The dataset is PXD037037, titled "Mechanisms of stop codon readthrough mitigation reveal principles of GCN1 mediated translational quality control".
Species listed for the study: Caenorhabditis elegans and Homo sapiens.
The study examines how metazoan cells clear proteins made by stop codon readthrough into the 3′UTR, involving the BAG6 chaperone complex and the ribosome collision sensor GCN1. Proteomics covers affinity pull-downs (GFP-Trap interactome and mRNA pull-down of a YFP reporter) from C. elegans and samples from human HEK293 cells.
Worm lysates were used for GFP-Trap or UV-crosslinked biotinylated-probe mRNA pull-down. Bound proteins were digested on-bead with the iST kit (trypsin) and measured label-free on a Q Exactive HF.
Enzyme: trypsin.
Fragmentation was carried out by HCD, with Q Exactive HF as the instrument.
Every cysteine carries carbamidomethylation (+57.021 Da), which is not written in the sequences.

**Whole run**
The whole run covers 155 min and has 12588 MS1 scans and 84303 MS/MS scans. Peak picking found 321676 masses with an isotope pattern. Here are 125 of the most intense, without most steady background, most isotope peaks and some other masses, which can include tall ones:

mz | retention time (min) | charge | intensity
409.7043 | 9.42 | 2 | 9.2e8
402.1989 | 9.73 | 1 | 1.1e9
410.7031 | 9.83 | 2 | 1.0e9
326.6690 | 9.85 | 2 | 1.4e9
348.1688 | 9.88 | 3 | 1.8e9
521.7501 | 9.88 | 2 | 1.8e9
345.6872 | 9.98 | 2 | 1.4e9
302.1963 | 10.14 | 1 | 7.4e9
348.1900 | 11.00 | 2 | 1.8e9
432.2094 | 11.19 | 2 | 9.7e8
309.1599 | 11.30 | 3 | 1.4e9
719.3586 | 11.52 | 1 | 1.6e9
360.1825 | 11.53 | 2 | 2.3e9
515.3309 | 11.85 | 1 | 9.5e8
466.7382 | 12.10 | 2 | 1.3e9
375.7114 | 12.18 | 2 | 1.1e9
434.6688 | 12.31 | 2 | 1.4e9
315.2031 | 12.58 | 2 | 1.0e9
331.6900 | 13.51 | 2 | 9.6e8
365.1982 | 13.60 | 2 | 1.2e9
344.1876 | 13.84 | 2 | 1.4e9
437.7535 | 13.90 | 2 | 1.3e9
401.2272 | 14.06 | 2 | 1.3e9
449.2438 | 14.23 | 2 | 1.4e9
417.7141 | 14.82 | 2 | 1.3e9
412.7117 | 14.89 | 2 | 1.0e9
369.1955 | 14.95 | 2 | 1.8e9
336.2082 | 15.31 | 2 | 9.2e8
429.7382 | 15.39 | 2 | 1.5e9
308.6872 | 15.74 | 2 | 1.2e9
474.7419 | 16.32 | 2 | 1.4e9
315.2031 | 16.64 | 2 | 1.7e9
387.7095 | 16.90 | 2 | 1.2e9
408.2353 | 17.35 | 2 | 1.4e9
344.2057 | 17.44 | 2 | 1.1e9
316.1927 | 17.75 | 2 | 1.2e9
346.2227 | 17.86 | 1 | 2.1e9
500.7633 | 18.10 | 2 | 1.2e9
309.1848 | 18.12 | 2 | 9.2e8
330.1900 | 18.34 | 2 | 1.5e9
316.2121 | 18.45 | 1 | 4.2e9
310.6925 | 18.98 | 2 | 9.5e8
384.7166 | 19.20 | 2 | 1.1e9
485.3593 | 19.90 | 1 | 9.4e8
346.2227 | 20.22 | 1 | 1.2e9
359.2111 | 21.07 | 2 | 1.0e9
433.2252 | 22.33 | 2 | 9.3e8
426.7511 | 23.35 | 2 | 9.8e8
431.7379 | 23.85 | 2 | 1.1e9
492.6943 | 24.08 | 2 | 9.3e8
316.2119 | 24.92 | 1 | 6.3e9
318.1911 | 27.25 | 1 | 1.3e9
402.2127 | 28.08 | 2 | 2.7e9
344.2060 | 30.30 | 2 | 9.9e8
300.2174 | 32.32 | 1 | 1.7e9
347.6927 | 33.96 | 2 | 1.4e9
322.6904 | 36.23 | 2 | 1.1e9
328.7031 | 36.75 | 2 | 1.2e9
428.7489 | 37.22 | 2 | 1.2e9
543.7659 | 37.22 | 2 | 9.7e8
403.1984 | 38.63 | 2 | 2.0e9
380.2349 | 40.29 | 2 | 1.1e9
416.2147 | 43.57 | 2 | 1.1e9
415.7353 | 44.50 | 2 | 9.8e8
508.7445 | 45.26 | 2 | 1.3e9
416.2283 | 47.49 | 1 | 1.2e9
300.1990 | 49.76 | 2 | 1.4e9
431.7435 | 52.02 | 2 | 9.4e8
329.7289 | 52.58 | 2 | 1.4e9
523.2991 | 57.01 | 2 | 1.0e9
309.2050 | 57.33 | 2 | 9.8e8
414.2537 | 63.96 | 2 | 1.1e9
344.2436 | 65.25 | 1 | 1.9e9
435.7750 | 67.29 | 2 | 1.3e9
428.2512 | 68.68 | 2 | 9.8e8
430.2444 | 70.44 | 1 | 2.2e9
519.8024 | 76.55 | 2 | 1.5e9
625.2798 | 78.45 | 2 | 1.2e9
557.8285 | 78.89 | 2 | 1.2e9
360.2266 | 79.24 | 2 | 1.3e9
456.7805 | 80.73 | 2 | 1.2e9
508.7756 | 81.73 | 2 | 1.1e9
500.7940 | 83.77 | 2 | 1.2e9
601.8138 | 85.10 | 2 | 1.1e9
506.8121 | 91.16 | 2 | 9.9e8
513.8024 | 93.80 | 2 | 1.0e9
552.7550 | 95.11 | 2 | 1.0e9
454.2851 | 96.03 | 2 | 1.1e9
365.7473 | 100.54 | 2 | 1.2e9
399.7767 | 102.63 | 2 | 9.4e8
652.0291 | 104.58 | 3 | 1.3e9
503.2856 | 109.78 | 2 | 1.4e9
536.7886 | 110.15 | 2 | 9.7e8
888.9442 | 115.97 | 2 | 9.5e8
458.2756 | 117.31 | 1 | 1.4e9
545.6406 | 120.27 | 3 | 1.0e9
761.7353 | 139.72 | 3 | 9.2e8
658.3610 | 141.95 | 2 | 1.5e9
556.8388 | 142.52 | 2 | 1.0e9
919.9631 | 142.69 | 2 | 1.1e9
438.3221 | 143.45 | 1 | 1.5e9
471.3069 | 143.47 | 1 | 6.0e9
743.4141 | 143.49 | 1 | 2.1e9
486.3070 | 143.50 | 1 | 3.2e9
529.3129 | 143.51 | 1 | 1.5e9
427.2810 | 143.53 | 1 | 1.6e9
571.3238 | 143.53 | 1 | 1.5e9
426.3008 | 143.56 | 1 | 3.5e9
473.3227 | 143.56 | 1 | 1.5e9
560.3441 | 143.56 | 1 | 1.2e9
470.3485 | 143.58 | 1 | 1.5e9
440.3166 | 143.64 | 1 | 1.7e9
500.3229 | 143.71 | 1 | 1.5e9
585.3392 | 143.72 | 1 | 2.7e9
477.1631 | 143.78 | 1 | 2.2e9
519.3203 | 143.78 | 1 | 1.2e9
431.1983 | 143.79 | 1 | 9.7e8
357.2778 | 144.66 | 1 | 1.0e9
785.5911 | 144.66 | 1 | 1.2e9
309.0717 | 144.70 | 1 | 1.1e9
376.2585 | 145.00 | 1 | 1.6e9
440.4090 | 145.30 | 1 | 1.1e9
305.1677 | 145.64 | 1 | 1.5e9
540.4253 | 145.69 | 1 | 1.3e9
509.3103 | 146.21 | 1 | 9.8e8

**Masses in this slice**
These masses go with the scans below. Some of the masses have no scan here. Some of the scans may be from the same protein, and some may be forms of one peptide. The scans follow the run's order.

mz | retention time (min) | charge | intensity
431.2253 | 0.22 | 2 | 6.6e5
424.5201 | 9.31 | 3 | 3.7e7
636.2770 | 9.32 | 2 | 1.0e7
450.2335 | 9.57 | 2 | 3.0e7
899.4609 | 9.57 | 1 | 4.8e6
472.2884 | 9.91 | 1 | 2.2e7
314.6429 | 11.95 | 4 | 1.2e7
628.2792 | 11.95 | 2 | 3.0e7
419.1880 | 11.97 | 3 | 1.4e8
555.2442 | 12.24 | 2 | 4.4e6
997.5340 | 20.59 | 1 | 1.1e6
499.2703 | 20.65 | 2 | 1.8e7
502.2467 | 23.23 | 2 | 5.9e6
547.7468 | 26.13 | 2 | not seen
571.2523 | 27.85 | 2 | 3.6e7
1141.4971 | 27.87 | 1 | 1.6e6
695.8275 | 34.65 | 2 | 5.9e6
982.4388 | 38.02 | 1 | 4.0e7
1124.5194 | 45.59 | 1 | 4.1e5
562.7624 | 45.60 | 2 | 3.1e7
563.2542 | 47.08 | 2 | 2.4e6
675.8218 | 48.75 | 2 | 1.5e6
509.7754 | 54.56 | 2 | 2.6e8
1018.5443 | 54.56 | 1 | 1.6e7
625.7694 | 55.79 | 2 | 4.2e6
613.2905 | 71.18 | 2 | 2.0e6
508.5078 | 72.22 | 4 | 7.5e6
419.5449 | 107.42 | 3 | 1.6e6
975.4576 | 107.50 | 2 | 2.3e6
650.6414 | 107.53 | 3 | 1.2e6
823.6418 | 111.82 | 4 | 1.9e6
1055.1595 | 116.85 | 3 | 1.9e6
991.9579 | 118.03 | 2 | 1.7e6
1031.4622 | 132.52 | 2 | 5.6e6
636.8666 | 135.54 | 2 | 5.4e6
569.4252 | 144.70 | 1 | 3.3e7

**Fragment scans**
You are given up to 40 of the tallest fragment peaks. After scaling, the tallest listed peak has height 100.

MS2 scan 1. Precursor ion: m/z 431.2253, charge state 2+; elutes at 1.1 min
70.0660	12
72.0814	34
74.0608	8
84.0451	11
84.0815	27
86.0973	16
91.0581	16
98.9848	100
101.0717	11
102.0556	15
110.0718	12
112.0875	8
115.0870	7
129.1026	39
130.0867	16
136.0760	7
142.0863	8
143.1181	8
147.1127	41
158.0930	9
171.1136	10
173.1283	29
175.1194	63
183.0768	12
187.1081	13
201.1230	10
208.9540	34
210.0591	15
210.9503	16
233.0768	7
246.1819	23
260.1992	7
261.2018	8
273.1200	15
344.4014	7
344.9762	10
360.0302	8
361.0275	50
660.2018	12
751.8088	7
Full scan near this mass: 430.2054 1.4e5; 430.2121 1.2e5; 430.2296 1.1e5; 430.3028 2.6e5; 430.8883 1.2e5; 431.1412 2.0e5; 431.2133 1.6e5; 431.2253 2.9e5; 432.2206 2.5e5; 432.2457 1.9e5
What each peak is: nothing assigned
Putative peptide: unassigned

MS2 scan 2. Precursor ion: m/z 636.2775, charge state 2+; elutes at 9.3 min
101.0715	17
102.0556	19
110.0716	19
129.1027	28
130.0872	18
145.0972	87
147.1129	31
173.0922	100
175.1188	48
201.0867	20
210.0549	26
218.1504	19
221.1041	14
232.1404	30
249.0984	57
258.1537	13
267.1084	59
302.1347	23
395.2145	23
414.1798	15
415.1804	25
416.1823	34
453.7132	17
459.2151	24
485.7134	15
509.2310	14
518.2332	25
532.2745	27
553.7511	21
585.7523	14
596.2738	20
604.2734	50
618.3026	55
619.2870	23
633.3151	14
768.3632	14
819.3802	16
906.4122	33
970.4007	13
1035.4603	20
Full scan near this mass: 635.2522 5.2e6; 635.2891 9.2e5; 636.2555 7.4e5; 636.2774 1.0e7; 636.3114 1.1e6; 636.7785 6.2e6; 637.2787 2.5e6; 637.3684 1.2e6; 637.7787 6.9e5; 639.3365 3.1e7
What each peak is: 175.1188 = y1 +R | 459.2151 = y3 +HM[+15.9949] | 596.2738 = y4 +H | 768.3632 = y6 +AT | 485.7134 = y8(2+) +SD | 585.7523 = y10(2+) +AE | 173.0922 = b2 +TA | 302.1347 = b3 +E | 395.2145 = y3-CH4SO | 532.2745 = y4-CH4SO | 453.7132 = y8-CH4SO(2+) | 1035.4603 = y9-CH4SO | 553.7511 = y10-CH4SO(2+) | 145.0972 = a2 | 604.2734 = precursor-CH4SO(2+) | 102.0556 = Imm-E | 110.0716 = Imm-H
Putative peptide: TAESDATHHM[+15.9949]R
Confidence: confident, 99%
Source protein: Endoplasmic reticulum transmembrane protein (4D656, G5EBI0)

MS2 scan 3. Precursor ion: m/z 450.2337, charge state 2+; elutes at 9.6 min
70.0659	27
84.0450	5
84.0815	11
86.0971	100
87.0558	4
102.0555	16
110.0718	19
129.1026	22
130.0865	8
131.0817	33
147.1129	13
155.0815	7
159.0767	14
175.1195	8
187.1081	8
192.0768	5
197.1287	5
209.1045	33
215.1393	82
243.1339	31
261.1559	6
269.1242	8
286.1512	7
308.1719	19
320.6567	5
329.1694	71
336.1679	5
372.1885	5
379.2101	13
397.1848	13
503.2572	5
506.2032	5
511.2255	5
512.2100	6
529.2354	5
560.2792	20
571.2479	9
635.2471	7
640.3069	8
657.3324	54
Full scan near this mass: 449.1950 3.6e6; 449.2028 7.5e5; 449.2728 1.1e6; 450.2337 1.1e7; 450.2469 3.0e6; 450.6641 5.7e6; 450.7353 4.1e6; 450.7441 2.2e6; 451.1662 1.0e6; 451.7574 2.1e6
What each peak is: 147.1129 = y1 +K | 261.1559 = y2 +N | 503.2572 = y4 +NQ | 560.2792 = y5 +G | 657.3324 = y6 +P | 329.1694 = y6(2+) | 243.1339 = b2 +IE | 129.1026 = y1-H2O | 130.0865 = y1-NH3 | 372.1885 = y3-NH3 | 640.3069 = y6-NH3 | 320.6567 = y6-NH3(2+) | 215.1393 = a2 | 155.0815 = internal PG | 269.1242 = internal PGN | 397.1848 = internal PGNQ | 511.2255 = internal PGNQN | 70.0659 = Imm-P | 84.0450 = Imm-E-H2O | 84.0815 = Imm-K-NH3 | 86.0971 = Imm-L/I | 87.0558 = Imm-N | 102.0555 = Imm-E
Putative peptide: IEPGNQNK
Confidence: confident, 99%
Source protein: Phosphatidic acid phosphatase type 2/haloperoxidase domain-containing protein (plpp-1.3, Q19403)

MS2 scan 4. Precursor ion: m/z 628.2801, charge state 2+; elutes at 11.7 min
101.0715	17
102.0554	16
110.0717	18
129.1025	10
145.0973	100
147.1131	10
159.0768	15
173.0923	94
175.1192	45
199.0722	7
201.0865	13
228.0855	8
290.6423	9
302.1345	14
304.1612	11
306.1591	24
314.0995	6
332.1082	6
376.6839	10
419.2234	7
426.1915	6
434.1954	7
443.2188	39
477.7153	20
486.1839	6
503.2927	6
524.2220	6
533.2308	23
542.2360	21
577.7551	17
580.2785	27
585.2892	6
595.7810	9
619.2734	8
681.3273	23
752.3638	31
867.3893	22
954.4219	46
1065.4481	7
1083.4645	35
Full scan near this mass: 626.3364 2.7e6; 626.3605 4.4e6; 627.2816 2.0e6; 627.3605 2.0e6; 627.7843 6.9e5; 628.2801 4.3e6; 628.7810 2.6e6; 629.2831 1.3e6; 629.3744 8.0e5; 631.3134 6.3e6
Compared with scan 2, the neutral mass is about 15.99 Da lighter. Recurring here: scan 2's b2, b3 and y1. Shifted by that mass, divided by the ion's charge: that scan's y3 to 443.2188, y4 to 580.2785, y6 to 752.3638, y8(2+) to 477.7153, y10(2+) to 577.7551.
What each peak is: 175.1192 = y1 +R | 306.1591 = y2 +M | 443.2188 = y3 +H | 580.2785 = y4 +H | 681.3273 = y5 +T | 752.3638 = y6 +A | 376.6839 = y6(2+) | 867.3893 = y7 +D | 434.1954 = y7(2+) | 954.4219 = y8 +S | 477.7153 = y8(2+) | 1083.4645 = y9 +E | 542.2360 = y9(2+) | 577.7551 = y10(2+) +A | 173.0923 = b2 +TA | 302.1345 = b3 +E | 426.1915 = y3-NH3 | 1065.4481 = y9-H2O | 533.2308 = y9-H2O(2+) | 486.1839 = b5-H2O | 145.0973 = a2 | 619.2734 = precursor-H2O(2+) | 201.0865 = internal AE | 314.0995 = internal ESD-H2O | 332.1082 = internal ESD | 102.0554 = Imm-E | 110.0717 = Imm-H
Putative peptide: TAESDATHHMR
Confidence: confident, 99%
Source protein: Endoplasmic reticulum transmembrane protein (4D656, G5EBI0)

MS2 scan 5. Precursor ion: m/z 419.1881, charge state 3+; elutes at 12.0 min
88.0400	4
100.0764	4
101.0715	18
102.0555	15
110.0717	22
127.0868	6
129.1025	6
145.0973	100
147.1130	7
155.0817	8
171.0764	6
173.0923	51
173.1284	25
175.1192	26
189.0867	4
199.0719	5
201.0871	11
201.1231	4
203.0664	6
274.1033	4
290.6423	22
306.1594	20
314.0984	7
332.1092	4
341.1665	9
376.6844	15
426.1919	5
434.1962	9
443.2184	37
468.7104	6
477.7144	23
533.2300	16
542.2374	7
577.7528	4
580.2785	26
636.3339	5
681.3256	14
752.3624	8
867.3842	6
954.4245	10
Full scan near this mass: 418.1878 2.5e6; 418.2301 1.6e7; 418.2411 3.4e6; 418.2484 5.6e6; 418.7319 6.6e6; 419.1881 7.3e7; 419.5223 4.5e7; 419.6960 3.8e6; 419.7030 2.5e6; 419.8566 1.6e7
The same neutral mass as scan 4, in a different charge state and at about the same time. Recurring here: scan 4's y6, y6(2+), y7, y7(2+), y8, y8(2+), y9(2+) and y10(2+).
What each peak is: 175.1192 = y1 +R | 306.1594 = y2 +M | 443.2184 = y3 +H | 580.2785 = y4 +H | 290.6423 = y4(2+) | 681.3256 = y5 +T | 341.1665 = y5(2+) | 752.3624 = y6 +A | 376.6844 = y6(2+) | 867.3842 = y7 +D | 434.1962 = y7(2+) | 954.4245 = y8 +S | 477.7144 = y8(2+) | 542.2374 = y9(2+) +E | 577.7528 = y10(2+) +A | 173.0923 = b2 +TA | 426.1919 = y3-NH3 | 468.7104 = y8-H2O(2+) | 533.2300 = y9-H2O(2+) | 155.0817 = b2-H2O | 145.0973 = a2 | 201.0871 = internal AE | 203.0664 = internal SD | 274.1033 = internal SDA | 314.0984 = internal ESD-H2O | 332.1092 = internal ESD | 88.0400 = Imm-D | 102.0555 = Imm-E | 110.0717 = Imm-H
Putative peptide: TAESDATHHMR
Confidence: confident, 99%
Source protein: Endoplasmic reticulum transmembrane protein (4D656, G5EBI0)

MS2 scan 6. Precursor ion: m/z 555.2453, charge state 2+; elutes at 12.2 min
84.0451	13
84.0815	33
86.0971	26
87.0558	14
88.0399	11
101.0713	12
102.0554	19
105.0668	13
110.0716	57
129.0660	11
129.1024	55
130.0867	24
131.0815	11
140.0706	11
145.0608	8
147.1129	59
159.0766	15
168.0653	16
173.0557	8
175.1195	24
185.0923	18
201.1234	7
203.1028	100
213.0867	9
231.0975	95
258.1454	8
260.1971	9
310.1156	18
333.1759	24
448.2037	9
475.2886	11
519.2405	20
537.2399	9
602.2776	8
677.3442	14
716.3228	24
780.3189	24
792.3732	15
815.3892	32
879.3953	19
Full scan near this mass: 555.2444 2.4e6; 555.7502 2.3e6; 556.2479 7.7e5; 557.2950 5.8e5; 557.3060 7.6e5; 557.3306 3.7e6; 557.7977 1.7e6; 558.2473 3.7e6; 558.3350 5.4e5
What each peak is: 147.1129 = y1 +K | 333.1759 = y3 +GE | 448.2037 = y4 +D | 519.2405 = y5 +A | 780.3189 = y7 +NM[+15.9949] | 879.3953 = y8 +V | 231.0975 = b2 +TE | 129.1024 = y1-H2O | 130.0867 = y1-NH3 | 258.1454 = y2-H2O | 602.2776 = y6-CH4SO | 716.3228 = y7-CH4SO | 815.3892 = y8-CH4SO | 213.0867 = b2-H2O | 203.1028 = a2 | 145.0608 = internal DG-CO | 173.0557 = internal DG | 84.0451 = Imm-E-H2O | 84.0815 = Imm-K-NH3 | 87.0558 = Imm-N | 88.0399 = Imm-D | 102.0554 = Imm-E
Putative peptide: TEVNM[+15.9949]ADGEK
Confidence: confident, 99%
Source protein: Lysozyme-like protein 2 (lys-2, O62416)

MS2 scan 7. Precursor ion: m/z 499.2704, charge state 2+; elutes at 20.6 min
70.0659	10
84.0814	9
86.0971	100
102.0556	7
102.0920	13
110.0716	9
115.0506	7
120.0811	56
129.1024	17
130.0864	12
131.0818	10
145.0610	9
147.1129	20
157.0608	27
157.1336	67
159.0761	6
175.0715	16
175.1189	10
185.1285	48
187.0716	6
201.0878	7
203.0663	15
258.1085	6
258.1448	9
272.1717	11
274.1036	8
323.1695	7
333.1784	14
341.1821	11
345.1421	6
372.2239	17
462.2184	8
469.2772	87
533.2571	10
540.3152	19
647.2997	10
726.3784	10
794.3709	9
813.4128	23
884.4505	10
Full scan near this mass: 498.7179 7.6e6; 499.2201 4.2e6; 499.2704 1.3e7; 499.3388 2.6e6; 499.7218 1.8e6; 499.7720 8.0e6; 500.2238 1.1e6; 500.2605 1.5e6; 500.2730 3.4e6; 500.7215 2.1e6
What each peak is: 147.1129 = y1 +K | 372.2239 = y3 +PQ | 469.2772 = y4 +P | 540.3152 = y5 +A | 726.3784 = y7 +GE | 813.4128 = y8 +S | 884.4505 = y9 +A | 185.1285 = b2 +LA | 129.1024 = y1-H2O | 130.0864 = y1-NH3 | 258.1448 = y2-NH3 | 157.1336 = a2 | 131.0818 = internal AS-CO | 145.0610 = internal SG | 159.0761 = internal AS | 187.0716 = internal GE | 201.0878 = internal EA | 258.1085 = internal GEA | 274.1036 = internal SGE | 323.1695 = internal PPQ | 345.1421 = internal ASGE | 70.0659 = Imm-P | 84.0814 = Imm-K-NH3 | 86.0971 = Imm-L/I | 102.0556 = Imm-E
Putative peptide: LASGEAPPQK
Confidence: confident, 99%
Source protein: FH2 domain-containing protein (CELE_Y55F3AM.13, Q9N362)

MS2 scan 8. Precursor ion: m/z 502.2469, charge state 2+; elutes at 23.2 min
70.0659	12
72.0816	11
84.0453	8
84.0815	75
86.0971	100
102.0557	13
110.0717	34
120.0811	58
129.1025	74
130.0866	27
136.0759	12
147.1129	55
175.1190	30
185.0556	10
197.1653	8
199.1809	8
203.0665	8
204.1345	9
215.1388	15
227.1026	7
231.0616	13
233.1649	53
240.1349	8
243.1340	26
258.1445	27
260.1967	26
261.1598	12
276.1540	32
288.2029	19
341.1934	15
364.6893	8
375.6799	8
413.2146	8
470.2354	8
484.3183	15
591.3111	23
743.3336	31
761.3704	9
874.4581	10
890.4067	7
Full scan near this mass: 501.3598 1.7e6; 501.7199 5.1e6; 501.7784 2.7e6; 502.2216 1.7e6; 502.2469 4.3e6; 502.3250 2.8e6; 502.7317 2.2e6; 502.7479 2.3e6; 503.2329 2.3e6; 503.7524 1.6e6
What each peak is: 147.1129 = y1 +K | 204.1345 = y2 +G | 341.1934 = y3 +H | 470.2354 = y4 +E | 743.3336 = y7 +SAD | 890.4067 = y8 +F | 261.1598 = b2 +LF | 129.1025 = y1-H2O | 130.0866 = y1-NH3 | 233.1649 = a2 | 84.0453 = Imm-E-H2O | 84.0815 = Imm-K-NH3 | 86.0971 = Imm-L/I | 102.0557 = Imm-E | 110.0717 = Imm-H | 120.0811 = Imm-F
Putative peptide: LFSADEHGK
Confidence: confident, 99%
Source protein: WD repeat and FYVE domain-containing protein 2 (wdfy-2, Q18964)

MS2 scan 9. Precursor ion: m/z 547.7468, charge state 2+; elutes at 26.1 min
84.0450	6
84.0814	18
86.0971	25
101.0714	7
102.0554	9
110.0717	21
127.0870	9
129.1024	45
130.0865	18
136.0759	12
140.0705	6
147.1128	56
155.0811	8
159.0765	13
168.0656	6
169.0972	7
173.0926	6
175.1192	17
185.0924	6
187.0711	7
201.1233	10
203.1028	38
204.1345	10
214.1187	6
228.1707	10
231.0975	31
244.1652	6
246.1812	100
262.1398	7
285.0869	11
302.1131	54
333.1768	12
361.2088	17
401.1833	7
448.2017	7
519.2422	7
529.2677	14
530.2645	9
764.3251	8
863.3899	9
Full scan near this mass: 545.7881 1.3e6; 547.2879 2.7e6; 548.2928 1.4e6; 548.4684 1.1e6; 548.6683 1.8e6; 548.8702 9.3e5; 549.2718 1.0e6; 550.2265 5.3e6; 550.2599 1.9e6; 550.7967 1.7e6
What each peak is: 147.1128 = y1 +K | 333.1768 = y3 +GE | 448.2017 = y4 +D | 519.2422 = y5 +A | 764.3251 = y7 +NM | 863.3899 = y8 +V | 231.0975 = b2 +TE | 129.1024 = y1-H2O | 130.0865 = y1-NH3 | 203.1028 = a2 | 84.0450 = Imm-E-H2O | 84.0814 = Imm-K-NH3 | 102.0554 = Imm-E
Putative peptide: TEVNMADGEK isolated at M+1
Confidence: confident, 99%
Source protein: Lysozyme-like protein 2 (lys-2, O62416)

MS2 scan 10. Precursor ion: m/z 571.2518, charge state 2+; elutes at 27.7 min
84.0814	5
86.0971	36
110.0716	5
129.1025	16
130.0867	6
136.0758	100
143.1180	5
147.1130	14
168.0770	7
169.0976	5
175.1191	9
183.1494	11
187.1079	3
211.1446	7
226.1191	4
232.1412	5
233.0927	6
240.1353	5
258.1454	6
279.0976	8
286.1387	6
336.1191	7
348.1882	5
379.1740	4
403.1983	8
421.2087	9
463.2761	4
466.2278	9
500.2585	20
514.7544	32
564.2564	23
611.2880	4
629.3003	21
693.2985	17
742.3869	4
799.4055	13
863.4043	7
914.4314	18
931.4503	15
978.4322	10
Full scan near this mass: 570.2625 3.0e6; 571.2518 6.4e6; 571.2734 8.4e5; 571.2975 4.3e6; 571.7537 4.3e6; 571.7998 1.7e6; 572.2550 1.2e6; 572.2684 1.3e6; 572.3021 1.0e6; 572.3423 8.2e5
What each peak is: 175.1191 = y1 +R | 232.1412 = y2 +G | 379.1740 = y3 +M[+15.9949] | 564.2564 = y5 +GQ | 693.2985 = y6 +E | 863.4043 = y8 +GL | 978.4322 = y9 +N[+0.9840] | 279.0976 = b2 +YN[+0.9840] | 336.1191 = b3 +G | 500.2585 = y5-CH4SO | 629.3003 = y6-CH4SO | 742.3869 = y7-CH4SO | 799.4055 = y8-CH4SO | 914.4314 = y9-CH4SO | 286.1387 = internal N[+0.9840]GL | 86.0971 = Imm-L/I | 136.0758 = Imm-Y
Putative peptide: YN[+0.9840]GLEGQM[+15.9949]GR
Confidence: confident, 99%
Source protein: Endoplasmic reticulum transmembrane protein (4D656, G5EBI0)

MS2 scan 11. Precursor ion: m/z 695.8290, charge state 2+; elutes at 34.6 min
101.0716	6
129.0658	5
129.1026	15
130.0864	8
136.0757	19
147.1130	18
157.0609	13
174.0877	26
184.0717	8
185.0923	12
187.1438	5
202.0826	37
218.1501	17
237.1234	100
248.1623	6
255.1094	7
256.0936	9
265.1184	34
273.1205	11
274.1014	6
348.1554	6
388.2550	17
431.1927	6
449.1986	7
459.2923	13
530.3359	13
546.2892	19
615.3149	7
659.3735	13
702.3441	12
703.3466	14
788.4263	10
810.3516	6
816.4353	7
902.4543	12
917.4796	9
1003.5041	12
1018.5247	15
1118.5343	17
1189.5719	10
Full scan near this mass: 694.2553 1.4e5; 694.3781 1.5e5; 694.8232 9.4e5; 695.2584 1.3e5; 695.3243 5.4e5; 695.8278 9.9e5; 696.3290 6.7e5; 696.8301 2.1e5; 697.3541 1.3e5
What each peak is: 147.1130 = y1 +K | 218.1501 = y2 +A | 388.2550 = y4 +GL | 459.2923 = y5 +A | 530.3359 = y6 +A | 659.3735 = y7 +E | 788.4263 = y8 +E | 902.4543 = y9 +N | 1003.5041 = y10 +T | 1118.5343 = y11 +D | 1189.5719 = y12 +A | 202.0826 = b2 +NS | 273.1205 = b3 +A | 129.1026 = y1-H2O | 130.0864 = y1-NH3 | 184.0717 = b2-H2O | 255.1094 = b3-H2O | 256.0936 = b3-NH3 | 174.0877 = a2 | 101.0716 = internal AG-CO | 129.0658 = internal AG | 274.1014 = internal SAD
Putative peptide: NSADTNEEAAGLAK
Confidence: confident, 99%
Source protein: Endoplasmic reticulum transmembrane protein (4D656, G5EBI0)

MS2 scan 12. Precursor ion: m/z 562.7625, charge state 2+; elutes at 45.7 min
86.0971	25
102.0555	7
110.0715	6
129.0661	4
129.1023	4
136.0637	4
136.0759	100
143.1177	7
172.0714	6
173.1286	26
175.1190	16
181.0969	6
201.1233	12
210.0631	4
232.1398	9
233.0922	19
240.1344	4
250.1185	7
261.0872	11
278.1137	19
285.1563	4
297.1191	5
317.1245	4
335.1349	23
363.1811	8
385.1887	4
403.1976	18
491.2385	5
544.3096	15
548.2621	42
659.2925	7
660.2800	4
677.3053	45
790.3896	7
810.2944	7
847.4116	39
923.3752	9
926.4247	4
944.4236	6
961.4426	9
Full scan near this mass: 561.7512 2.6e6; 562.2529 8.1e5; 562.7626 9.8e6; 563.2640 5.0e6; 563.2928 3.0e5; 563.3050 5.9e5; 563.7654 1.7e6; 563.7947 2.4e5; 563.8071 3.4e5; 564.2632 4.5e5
Compared with scan 10, the neutral mass is about 16.98 Da lighter. Shared peaks include scan 10's y1 and y2. Shifted by that mass: that scan's y9 to 961.4426.
What each peak is: 175.1190 = y1 +R | 232.1398 = y2 +G | 363.1811 = y3 +M | 491.2385 = y4 +Q | 548.2621 = y5 +G | 677.3053 = y6 +E | 790.3896 = y7 +L | 847.4116 = y8 +G | 961.4426 = y9 +N | 278.1137 = b2 +YN | 335.1349 = b3 +G | 659.2925 = y6-H2O | 660.2800 = y6-NH3 | 944.4236 = y9-NH3 | 261.0872 = b2-NH3 | 317.1245 = b3-H2O | 250.1185 = a2 | 172.0714 = internal NG | 285.1563 = internal NGL | 86.0971 = Imm-L/I | 102.0555 = Imm-E | 136.0759 = Imm-Y
Putative peptide: YNGLEGQMGR
Confidence: confident, 99%
Source protein: Endoplasmic reticulum transmembrane protein (4D656, G5EBI0)

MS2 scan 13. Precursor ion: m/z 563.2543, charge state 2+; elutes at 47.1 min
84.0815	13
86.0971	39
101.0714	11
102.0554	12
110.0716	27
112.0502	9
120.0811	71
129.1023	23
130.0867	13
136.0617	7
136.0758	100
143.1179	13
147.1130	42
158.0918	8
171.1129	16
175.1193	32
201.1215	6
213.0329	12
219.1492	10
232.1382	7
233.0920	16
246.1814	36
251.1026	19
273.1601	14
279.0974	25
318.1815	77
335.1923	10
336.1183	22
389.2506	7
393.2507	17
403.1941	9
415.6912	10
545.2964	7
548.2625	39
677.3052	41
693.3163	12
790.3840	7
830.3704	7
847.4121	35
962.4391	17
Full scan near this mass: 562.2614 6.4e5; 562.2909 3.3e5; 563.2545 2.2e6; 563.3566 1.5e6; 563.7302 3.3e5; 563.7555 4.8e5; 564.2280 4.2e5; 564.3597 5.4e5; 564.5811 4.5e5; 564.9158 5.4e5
Relative to scan 12, the neutral mass is about 0.98 Da heavier. Shared peaks include scan 12's y1, y2, y5, y6, y7 and y8. Shifted by that mass: scan 12's b2 to 279.0974, b3 to 336.1183, y9 to 962.4391.
What each peak is: 175.1193 = y1 +R | 232.1382 = y2 +G | 548.2625 = y5 +GQM | 677.3052 = y6 +E | 790.3840 = y7 +L | 847.4121 = y8 +G | 962.4391 = y9 +N[+0.9840] | 279.0974 = b2 +YN[+0.9840] | 336.1183 = b3 +G | 158.0918 = y1-NH3 | 415.6912 = y8-NH3(2+) | 251.1026 = a2 | 143.1179 = internal GL-CO | 171.1129 = internal GL | 86.0971 = Imm-L/I | 101.0714 = Imm-Q | 102.0554 = Imm-E | 136.0758 = Imm-Y
Putative peptide: YN[+0.9840]GLEGQMGR
Confidence: confident, 99%
Source protein: Endoplasmic reticulum transmembrane protein (4D656, G5EBI0)

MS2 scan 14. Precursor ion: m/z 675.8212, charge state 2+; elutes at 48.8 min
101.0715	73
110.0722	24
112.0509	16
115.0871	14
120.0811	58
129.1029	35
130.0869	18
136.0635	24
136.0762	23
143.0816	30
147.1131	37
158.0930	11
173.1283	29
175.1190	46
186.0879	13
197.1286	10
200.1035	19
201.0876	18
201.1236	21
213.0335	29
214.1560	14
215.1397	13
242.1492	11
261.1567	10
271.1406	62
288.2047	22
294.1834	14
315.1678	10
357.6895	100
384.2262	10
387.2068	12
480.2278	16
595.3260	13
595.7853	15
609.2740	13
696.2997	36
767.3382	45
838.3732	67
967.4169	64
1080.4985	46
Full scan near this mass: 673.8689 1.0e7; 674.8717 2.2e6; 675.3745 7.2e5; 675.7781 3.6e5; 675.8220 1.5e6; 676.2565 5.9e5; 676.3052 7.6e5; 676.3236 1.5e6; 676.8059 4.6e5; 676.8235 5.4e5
What each peak is: 175.1190 = y1 +R | 480.2278 = y4 +AAM[+31.9898] | 609.2740 = y5 +E | 696.2997 = y6 +S | 767.3382 = y7 +A | 838.3732 = y8 +A | 967.4169 = y9 +E | 1080.4985 = y10 +L | 143.0816 = b2 +AA | 271.1406 = b3 +Q | 384.2262 = b4 +L | 158.0930 = y1-NH3 | 595.7853 = y11-H2O(2+) | 115.0871 = a2 | 200.1035 = internal AQ | 201.0876 = internal EA | 214.1560 = internal QL-CO | 242.1492 = internal QL | 101.0715 = Imm-Q
Putative peptide: AAQLEAASEAAM[+31.9898]R
Confidence: fairly confident, 85%
Alternative assignments: anything else, doubtful, 15%
Source protein: Endoplasmic reticulum transmembrane protein (4D656, G5EBI0)

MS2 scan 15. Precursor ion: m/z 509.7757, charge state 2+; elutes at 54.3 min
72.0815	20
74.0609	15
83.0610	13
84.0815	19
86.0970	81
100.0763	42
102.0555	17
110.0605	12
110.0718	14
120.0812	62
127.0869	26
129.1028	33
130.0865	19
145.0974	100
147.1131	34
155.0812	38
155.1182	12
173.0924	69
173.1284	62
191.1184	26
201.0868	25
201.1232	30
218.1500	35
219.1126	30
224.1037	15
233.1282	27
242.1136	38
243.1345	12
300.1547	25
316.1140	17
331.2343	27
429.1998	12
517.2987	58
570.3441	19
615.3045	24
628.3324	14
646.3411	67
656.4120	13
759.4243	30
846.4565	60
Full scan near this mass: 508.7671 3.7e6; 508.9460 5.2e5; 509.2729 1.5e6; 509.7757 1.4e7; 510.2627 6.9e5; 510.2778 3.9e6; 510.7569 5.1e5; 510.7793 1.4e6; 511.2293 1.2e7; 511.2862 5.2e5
What each peak is: 147.1131 = y1 +K | 218.1500 = y2 +A | 331.2343 = y3 +L | 517.2987 = y5 +GE | 646.3411 = y6 +E | 759.4243 = y7 +L | 846.4565 = y8 +S | 173.0924 = b2 +AT | 129.1028 = y1-H2O | 130.0865 = y1-NH3 | 201.1232 = y2-NH3 | 628.3324 = y6-H2O | 155.0812 = b2-H2O | 242.1136 = b3-H2O | 145.0974 = a2 | 243.1345 = internal LE | 300.1547 = internal LEG | 316.1140 = internal EGE | 429.1998 = internal LEGE | 74.0609 = Imm-T | 84.0815 = Imm-K-NH3 | 86.0970 = Imm-L/I | 102.0555 = Imm-E
Putative peptide: ATSLEGELAK
Confidence: confident, 99%
Source protein: Nematode cuticle collagen N-terminal domain-containing protein (col-181, Q23150)

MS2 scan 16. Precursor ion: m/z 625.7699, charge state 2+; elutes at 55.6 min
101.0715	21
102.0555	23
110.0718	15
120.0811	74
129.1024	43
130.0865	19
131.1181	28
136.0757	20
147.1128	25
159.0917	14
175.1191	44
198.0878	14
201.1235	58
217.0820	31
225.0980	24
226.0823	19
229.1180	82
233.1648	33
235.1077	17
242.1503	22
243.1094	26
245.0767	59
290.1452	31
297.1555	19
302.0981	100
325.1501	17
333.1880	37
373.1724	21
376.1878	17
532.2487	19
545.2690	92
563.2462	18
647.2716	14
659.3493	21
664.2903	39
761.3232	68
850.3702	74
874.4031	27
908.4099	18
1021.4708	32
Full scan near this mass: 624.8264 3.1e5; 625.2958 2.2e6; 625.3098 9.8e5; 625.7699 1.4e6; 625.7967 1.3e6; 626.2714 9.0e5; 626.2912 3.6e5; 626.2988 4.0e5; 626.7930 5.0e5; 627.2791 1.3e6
What each peak is: 175.1191 = y1 +R | 290.1452 = y2 +D | 563.2462 = y5 +ASD | 664.2903 = y6 +T | 850.3702 = y7 +W | 245.0767 = b2 +DE | 302.0981 = b3 +G | 217.0820 = a2 | 102.0555 = Imm-E | 159.0917 = Imm-W
Putative peptide: DEGVWTASDDR
Confidence: confident, 99%
Source protein: WD repeat and FYVE domain-containing protein 2 (wdfy-2, Q18964)

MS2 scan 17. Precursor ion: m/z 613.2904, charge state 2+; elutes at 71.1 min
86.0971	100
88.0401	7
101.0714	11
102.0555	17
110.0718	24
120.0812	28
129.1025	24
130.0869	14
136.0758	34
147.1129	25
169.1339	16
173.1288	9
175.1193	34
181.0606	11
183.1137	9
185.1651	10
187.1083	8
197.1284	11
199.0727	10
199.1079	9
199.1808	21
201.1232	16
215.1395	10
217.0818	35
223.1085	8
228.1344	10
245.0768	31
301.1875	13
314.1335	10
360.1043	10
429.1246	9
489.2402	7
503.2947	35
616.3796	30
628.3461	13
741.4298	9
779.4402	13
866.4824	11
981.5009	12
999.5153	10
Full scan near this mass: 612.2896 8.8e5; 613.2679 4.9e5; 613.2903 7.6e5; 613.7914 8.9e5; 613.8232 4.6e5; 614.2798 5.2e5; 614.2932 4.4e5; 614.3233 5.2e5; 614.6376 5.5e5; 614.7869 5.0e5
What each peak is: 175.1193 = y1 +R | 503.2947 = y5 | 616.3796 = y6 +L | 779.4402 = y7 +Y | 866.4824 = y8 +S | 981.5009 = y9 +D | 245.0768 = b2 +DE | 360.1043 = b3 +D | 429.1246 = b4-H2O | 88.0401 = a1 | 217.0818 = a2 | 173.1288 = internal TV-CO | 183.1137 = internal TV-H2O | 201.1232 = internal TV | 86.0971 = Imm-L/I | 102.0555 = Imm-E | 136.0758 = Imm-Y
Putative peptide: DEDSYLGATVR
Confidence: confident, 99%
Source protein: MAGUK p55 subfamily member 5 (magu-2, A0A3B1DQX2)

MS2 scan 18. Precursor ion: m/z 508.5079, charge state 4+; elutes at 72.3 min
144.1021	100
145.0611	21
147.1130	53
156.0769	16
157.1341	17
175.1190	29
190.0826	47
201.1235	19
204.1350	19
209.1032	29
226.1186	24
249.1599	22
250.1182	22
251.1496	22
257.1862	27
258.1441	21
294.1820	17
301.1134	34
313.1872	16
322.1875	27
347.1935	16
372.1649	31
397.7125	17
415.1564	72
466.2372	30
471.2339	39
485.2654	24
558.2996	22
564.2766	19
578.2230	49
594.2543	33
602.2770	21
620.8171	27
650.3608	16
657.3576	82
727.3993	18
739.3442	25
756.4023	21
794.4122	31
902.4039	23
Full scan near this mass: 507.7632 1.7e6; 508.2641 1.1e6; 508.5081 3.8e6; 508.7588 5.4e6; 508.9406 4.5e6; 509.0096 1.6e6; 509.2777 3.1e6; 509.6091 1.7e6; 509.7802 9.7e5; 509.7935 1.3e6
What each peak is: nothing assigned
Putative peptide: no reliable match

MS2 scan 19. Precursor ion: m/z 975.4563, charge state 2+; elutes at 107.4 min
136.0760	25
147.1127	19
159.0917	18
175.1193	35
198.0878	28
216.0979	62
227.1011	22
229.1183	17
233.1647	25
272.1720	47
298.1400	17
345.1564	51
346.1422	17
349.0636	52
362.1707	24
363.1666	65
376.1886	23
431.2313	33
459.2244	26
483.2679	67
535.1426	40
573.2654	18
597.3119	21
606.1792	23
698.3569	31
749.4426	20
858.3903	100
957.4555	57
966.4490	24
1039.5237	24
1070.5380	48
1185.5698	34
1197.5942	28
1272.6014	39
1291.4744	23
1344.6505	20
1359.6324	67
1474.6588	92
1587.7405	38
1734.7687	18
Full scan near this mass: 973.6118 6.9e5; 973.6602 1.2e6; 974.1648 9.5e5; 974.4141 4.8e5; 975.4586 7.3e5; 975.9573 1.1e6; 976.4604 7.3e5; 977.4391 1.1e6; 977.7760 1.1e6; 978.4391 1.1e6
What each peak is: 175.1193 = y1 +R | 272.1720 = y2 +P | 483.2679 = y4 +PN | 597.3119 = y5 +N | 698.3569 = y6 +T | 858.3903 = y7 +C | 957.4555 = y8 +V | 1070.5380 = y9 +L | 1185.5698 = y10 +D | 1272.6014 = y11 +S | 1359.6324 = y12 +S | 1474.6588 = y13 +D | 1587.7405 = y14 +I | 216.0979 = b2 +QS | 363.1666 = b3 +F | 198.0878 = b2-H2O | 345.1564 = b3-H2O | 346.1422 = b3-NH3 | 459.2244 = b4-NH3 | 573.2654 = b5-H2O | 966.4490 = precursor-H2O(2+) | 229.1183 = internal ID | 376.1886 = internal FID
Putative peptide: QSFIDSSDLVCTNPNPR
Confidence: confident, 99%
Source protein: Phosphatidic acid phosphatase type 2/haloperoxidase domain-containing protein (plpp-1.3, Q19403)

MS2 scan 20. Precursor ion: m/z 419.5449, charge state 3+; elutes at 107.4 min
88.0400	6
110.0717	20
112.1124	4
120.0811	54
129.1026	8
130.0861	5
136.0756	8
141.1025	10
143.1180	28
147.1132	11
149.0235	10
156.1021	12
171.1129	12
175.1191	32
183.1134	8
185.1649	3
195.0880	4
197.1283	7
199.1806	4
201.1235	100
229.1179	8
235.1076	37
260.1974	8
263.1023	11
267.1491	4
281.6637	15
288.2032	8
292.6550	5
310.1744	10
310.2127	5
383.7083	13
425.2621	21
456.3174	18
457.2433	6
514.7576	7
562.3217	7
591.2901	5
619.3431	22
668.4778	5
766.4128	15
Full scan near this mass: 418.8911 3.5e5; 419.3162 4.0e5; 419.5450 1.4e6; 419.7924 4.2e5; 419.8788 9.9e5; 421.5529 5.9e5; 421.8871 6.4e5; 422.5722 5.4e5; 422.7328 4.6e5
What each peak is: 175.1191 = y1 +R | 288.2032 = y2 +I | 425.2621 = y3 +H | 562.3217 = y4 +H | 281.6637 = y4(2+) | 619.3431 = y5 +G | 310.1744 = y5(2+) | 766.4128 = y6 +F | 383.7083 = y6(2+) | 457.2433 = y7(2+) +F | 514.7576 = y8(2+) +D | 229.1179 = b2 +DI | 88.0400 = a1 | 201.1235 = a2 | 195.0880 = internal GH | 235.1076 = internal DF-CO | 263.1023 = internal DF | 110.0717 = Imm-H | 120.0811 = Imm-F
Putative peptide: DIDFFGHHIR
Confidence: confident, 99%
Source protein: Nucleoside-diphosphatase uda-1 (uda-1, Q9XU84)

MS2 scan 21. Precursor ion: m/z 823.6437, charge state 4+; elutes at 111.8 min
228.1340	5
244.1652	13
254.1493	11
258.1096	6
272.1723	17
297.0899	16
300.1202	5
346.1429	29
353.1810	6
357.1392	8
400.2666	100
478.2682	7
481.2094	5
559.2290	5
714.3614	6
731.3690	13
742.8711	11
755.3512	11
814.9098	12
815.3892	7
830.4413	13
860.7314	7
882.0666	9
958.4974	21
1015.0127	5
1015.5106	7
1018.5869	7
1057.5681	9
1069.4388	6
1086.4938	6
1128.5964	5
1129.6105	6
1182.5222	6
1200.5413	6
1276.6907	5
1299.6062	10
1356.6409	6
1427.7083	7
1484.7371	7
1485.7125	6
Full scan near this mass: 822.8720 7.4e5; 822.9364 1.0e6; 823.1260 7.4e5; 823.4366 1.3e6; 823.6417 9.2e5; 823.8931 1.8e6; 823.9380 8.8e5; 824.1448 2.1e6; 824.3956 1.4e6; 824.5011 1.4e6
What each peak is: 400.2666 = y3 +PRK | 731.3690 = y6 +ESD | 830.4413 = y7 +V | 958.4974 = y8 +Q | 1057.5681 = y9 +V | 1128.5964 = y10 +A | 1427.7083 = y13 +PSD | 714.3614 = y13(2+) | 1484.7371 = y14 +G | 742.8711 = y14(2+) | 1015.0127 = y20(2+) | 815.3892 = y23(3+) +YHN[+0.9840] | 228.1340 = internal VQ | 254.1493 = internal PVG | 300.1202 = internal N[+0.9840]PS | 357.1392 = internal GPSD | 1015.5106 = y20(2+) M+1
Putative peptide: IACYPVGSYHN[+0.9840]PSFGGVGPSDAVQVESDPRK
Confidence: doubtful, 30%
Alternative assignments: IACYPVGSYHNPSFGGVGPSDAVQVESDPRK isolated at M+1, doubtful, 15%; anything else, tentative, 55%
Deamidation and a 13C precursor both add about 1 Da.
Source protein: FH2 domain-containing protein (CELE_Y55F3AM.13, Q9N362), if the peptide is right

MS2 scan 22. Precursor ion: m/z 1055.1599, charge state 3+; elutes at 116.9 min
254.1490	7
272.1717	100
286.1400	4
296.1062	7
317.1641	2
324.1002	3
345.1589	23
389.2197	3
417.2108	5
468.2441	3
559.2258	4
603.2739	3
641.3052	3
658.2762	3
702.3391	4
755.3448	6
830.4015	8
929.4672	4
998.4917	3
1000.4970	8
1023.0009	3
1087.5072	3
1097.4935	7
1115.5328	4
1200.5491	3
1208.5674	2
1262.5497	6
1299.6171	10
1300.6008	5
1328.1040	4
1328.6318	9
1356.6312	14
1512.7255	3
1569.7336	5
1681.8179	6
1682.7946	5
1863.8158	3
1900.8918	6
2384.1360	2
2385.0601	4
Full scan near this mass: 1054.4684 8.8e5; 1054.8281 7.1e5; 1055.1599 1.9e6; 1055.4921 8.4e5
What each peak is: 272.1717 = y2 +PR | 603.2739 = y5 +ESD | 702.3391 = y6 +V | 830.4015 = y7 +Q | 929.4672 = y8 +V | 1000.4970 = y9 +A | 1115.5328 = y10 +D | 1299.6171 = y12 +PS | 1356.6312 = y13 +G | 1512.7255 = y15 +GV | 1569.7336 = y16 +G | 1900.8918 = y19 +PSF | 1328.1040 = y26(2+) | 345.1589 = b3 +IAC | 1262.5497 = b11 | 1863.8158 = b18 | 641.3052 = y12-H2O(2+) | 2385.0601 = y23-NH3 | 317.1641 = a3 | 254.1490 = internal PVG | 286.1400 = internal DAV | 296.1062 = internal CY-CO | 324.1002 = internal CY | 417.2108 = internal YPVG
Putative peptide: IACYPVGSYHNPSFGGVGPSDAVQVESDPR isolated at M+1
Confidence: fairly confident, 90%
Source protein: FH2 domain-containing protein (CELE_Y55F3AM.13, Q9N362)

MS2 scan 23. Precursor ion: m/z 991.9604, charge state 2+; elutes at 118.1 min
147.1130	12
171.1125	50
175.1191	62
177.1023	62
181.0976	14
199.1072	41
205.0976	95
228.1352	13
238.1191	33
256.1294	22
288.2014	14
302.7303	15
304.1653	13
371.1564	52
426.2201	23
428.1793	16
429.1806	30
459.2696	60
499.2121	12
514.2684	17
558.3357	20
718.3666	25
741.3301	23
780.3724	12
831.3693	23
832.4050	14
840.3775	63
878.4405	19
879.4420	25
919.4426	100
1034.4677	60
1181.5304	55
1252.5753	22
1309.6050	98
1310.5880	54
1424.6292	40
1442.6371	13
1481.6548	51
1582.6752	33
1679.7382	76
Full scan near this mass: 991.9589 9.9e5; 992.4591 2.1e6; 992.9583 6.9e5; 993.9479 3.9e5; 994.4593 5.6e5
What each peak is: 175.1191 = y1 +R | 288.2014 = y2 +I | 459.2696 = y4 +GN | 558.3357 = y5 +V | 718.3666 = y6 +C | 832.4050 = y7 +N | 919.4426 = y8 +S | 1034.4677 = y9 +D | 1181.5304 = y10 +F | 1252.5753 = y11 +A | 1309.6050 = y12 +G | 1424.6292 = y13 +N[+0.9840] | 1481.6548 = y14 +G | 741.3301 = y14(2+) | 1582.6752 = y15 +T | 1679.7382 = y16 +P | 840.3775 = y16(2+) | 205.0976 = b2 +GF | 304.1653 = b3 +V | 831.3693 = y16-H2O(2+) | 177.1023 = a2 | 171.1125 = internal PT-CO | 181.0976 = internal PT-H2O | 199.1072 = internal PT | 228.1352 = internal NI | 238.1191 = internal PTG-H2O | 256.1294 = internal PTG | 371.1564 = internal PTGN[+0.9840] | 428.1793 = internal PTGN[+0.9840]G | 499.2121 = internal PTGN[+0.9840]GA
Putative peptide: GFVPTGN[+0.9840]GAFDSNCVGNIR
Confidence: confident, 98%
Source protein: Lysozyme-like protein 2 (lys-2, O62416)

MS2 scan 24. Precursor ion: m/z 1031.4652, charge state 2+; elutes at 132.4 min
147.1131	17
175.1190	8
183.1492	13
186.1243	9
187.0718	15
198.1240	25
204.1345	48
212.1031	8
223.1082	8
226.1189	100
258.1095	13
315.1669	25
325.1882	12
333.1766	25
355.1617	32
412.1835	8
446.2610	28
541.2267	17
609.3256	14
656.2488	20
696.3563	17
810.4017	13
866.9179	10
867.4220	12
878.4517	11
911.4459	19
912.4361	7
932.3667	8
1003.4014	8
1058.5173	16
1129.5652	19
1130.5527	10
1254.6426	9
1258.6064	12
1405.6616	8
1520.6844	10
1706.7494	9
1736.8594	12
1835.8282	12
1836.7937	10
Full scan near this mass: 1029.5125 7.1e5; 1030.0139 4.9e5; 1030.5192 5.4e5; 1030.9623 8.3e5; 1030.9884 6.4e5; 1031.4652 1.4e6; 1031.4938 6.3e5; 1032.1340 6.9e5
What each peak is: nothing assigned
Putative peptide: no confident match

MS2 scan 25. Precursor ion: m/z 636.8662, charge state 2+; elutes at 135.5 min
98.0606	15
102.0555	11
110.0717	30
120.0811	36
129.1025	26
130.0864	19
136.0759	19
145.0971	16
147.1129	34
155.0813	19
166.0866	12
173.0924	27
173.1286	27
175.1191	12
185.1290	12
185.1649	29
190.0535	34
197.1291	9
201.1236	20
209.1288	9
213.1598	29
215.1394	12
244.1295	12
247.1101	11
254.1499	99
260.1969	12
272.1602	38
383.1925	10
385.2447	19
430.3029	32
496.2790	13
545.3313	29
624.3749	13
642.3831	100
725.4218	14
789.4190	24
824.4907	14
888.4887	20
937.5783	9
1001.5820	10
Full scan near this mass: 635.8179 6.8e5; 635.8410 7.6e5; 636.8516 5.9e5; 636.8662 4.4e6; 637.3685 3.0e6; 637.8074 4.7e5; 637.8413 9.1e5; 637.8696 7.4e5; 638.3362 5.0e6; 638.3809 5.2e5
What each peak is: nothing assigned
Putative peptide: no reliable match

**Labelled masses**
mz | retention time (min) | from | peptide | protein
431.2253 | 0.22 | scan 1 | unlabelled | -
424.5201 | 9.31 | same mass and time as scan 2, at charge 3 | TAESDATHHM[+15.9949]R | 4D656
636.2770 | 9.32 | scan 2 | TAESDATHHM[+15.9949]R | 4D656
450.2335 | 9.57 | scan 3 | IEPGNQNK | plpp-1.3
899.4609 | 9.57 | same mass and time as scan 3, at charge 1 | IEPGNQNK | plpp-1.3
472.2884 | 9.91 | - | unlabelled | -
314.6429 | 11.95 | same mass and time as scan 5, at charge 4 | TAESDATHHMR | 4D656
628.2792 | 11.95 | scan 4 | TAESDATHHMR | 4D656
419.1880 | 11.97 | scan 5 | TAESDATHHMR | 4D656
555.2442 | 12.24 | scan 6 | TEVNM[+15.9949]ADGEK | lys-2
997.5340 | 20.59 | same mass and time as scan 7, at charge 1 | LASGEAPPQK | FH2 domain-containing protein (Q9N362)
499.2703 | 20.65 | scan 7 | LASGEAPPQK | FH2 domain-containing protein (Q9N362)
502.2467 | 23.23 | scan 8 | LFSADEHGK | wdfy-2
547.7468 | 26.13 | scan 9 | TEVNMADGEK isolated at M+1 | lys-2
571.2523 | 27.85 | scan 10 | YN[+0.9840]GLEGQM[+15.9949]GR | 4D656
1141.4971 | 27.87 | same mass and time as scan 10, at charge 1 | YN[+0.9840]GLEGQM[+15.9949]GR | 4D656
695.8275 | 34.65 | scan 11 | NSADTNEEAAGLAK | 4D656
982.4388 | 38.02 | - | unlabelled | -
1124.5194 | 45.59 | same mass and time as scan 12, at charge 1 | YNGLEGQMGR | 4D656
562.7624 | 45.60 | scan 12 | YNGLEGQMGR | 4D656
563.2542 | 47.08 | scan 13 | YN[+0.9840]GLEGQMGR | 4D656
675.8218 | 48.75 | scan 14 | AAQLEAASEAAM[+31.9898]R | 4D656
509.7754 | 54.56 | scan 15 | ATSLEGELAK | col-181
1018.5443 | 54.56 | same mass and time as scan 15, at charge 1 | ATSLEGELAK | col-181
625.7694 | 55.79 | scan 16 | DEGVWTASDDR | wdfy-2
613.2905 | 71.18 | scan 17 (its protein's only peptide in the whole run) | DEDSYLGATVR | magu-2 (rests on one peptide)
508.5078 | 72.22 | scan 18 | unlabelled | -
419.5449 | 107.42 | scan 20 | DIDFFGHHIR | uda-1
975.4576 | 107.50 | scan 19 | QSFIDSSDLVCTNPNPR | plpp-1.3
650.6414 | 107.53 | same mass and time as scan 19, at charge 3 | QSFIDSSDLVCTNPNPR | plpp-1.3
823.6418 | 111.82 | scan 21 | IACYPVGSYHN[+0.9840]PSFGGVGPSDAVQVESDPRK (only a guess) | FH2 domain-containing protein (Q9N362), if the peptide is right
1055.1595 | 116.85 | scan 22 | IACYPVGSYHNPSFGGVGPSDAVQVESDPR isolated at M+1 | FH2 domain-containing protein (Q9N362)
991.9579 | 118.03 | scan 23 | GFVPTGN[+0.9840]GAFDSNCVGNIR | lys-2
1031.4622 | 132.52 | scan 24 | unlabelled | -
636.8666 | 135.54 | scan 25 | unlabelled | -
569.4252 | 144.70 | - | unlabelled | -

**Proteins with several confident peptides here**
- Scans 2, 4, 5, 10, 11, 12, 13 and 14: 4 peptides of Endoplasmic reticulum transmembrane protein (4D656, G5EBI0). These scans cover residues 73-93, 124-136 and 150-163 of its 213 residues.
- Scans 3 and 19: 2 peptides of Phosphatidic acid phosphatase type 2/haloperoxidase domain-containing protein (plpp-1.3, Q19403). These scans cover residues 174-190 and 294-301 of its 304 residues.
- Scans 6, 9 and 23: 2 peptides of Lysozyme-like protein 2 (lys-2, O62416). These scans cover residues 77-95 and 261-270 of its 279 residues.
- Scans 7 and 22: 2 peptides of FH2 domain-containing protein (CELE_Y55F3AM.13, Q9N362). These scans cover residues 20-49 and 138-147 of its 354 residues. Scan 21 may belong here too.
- Scans 8 and 16: 2 peptides of WD repeat and FYVE domain-containing protein 2 (wdfy-2, Q18964). These scans cover residues 43-53 and 262-270 of its 415 residues.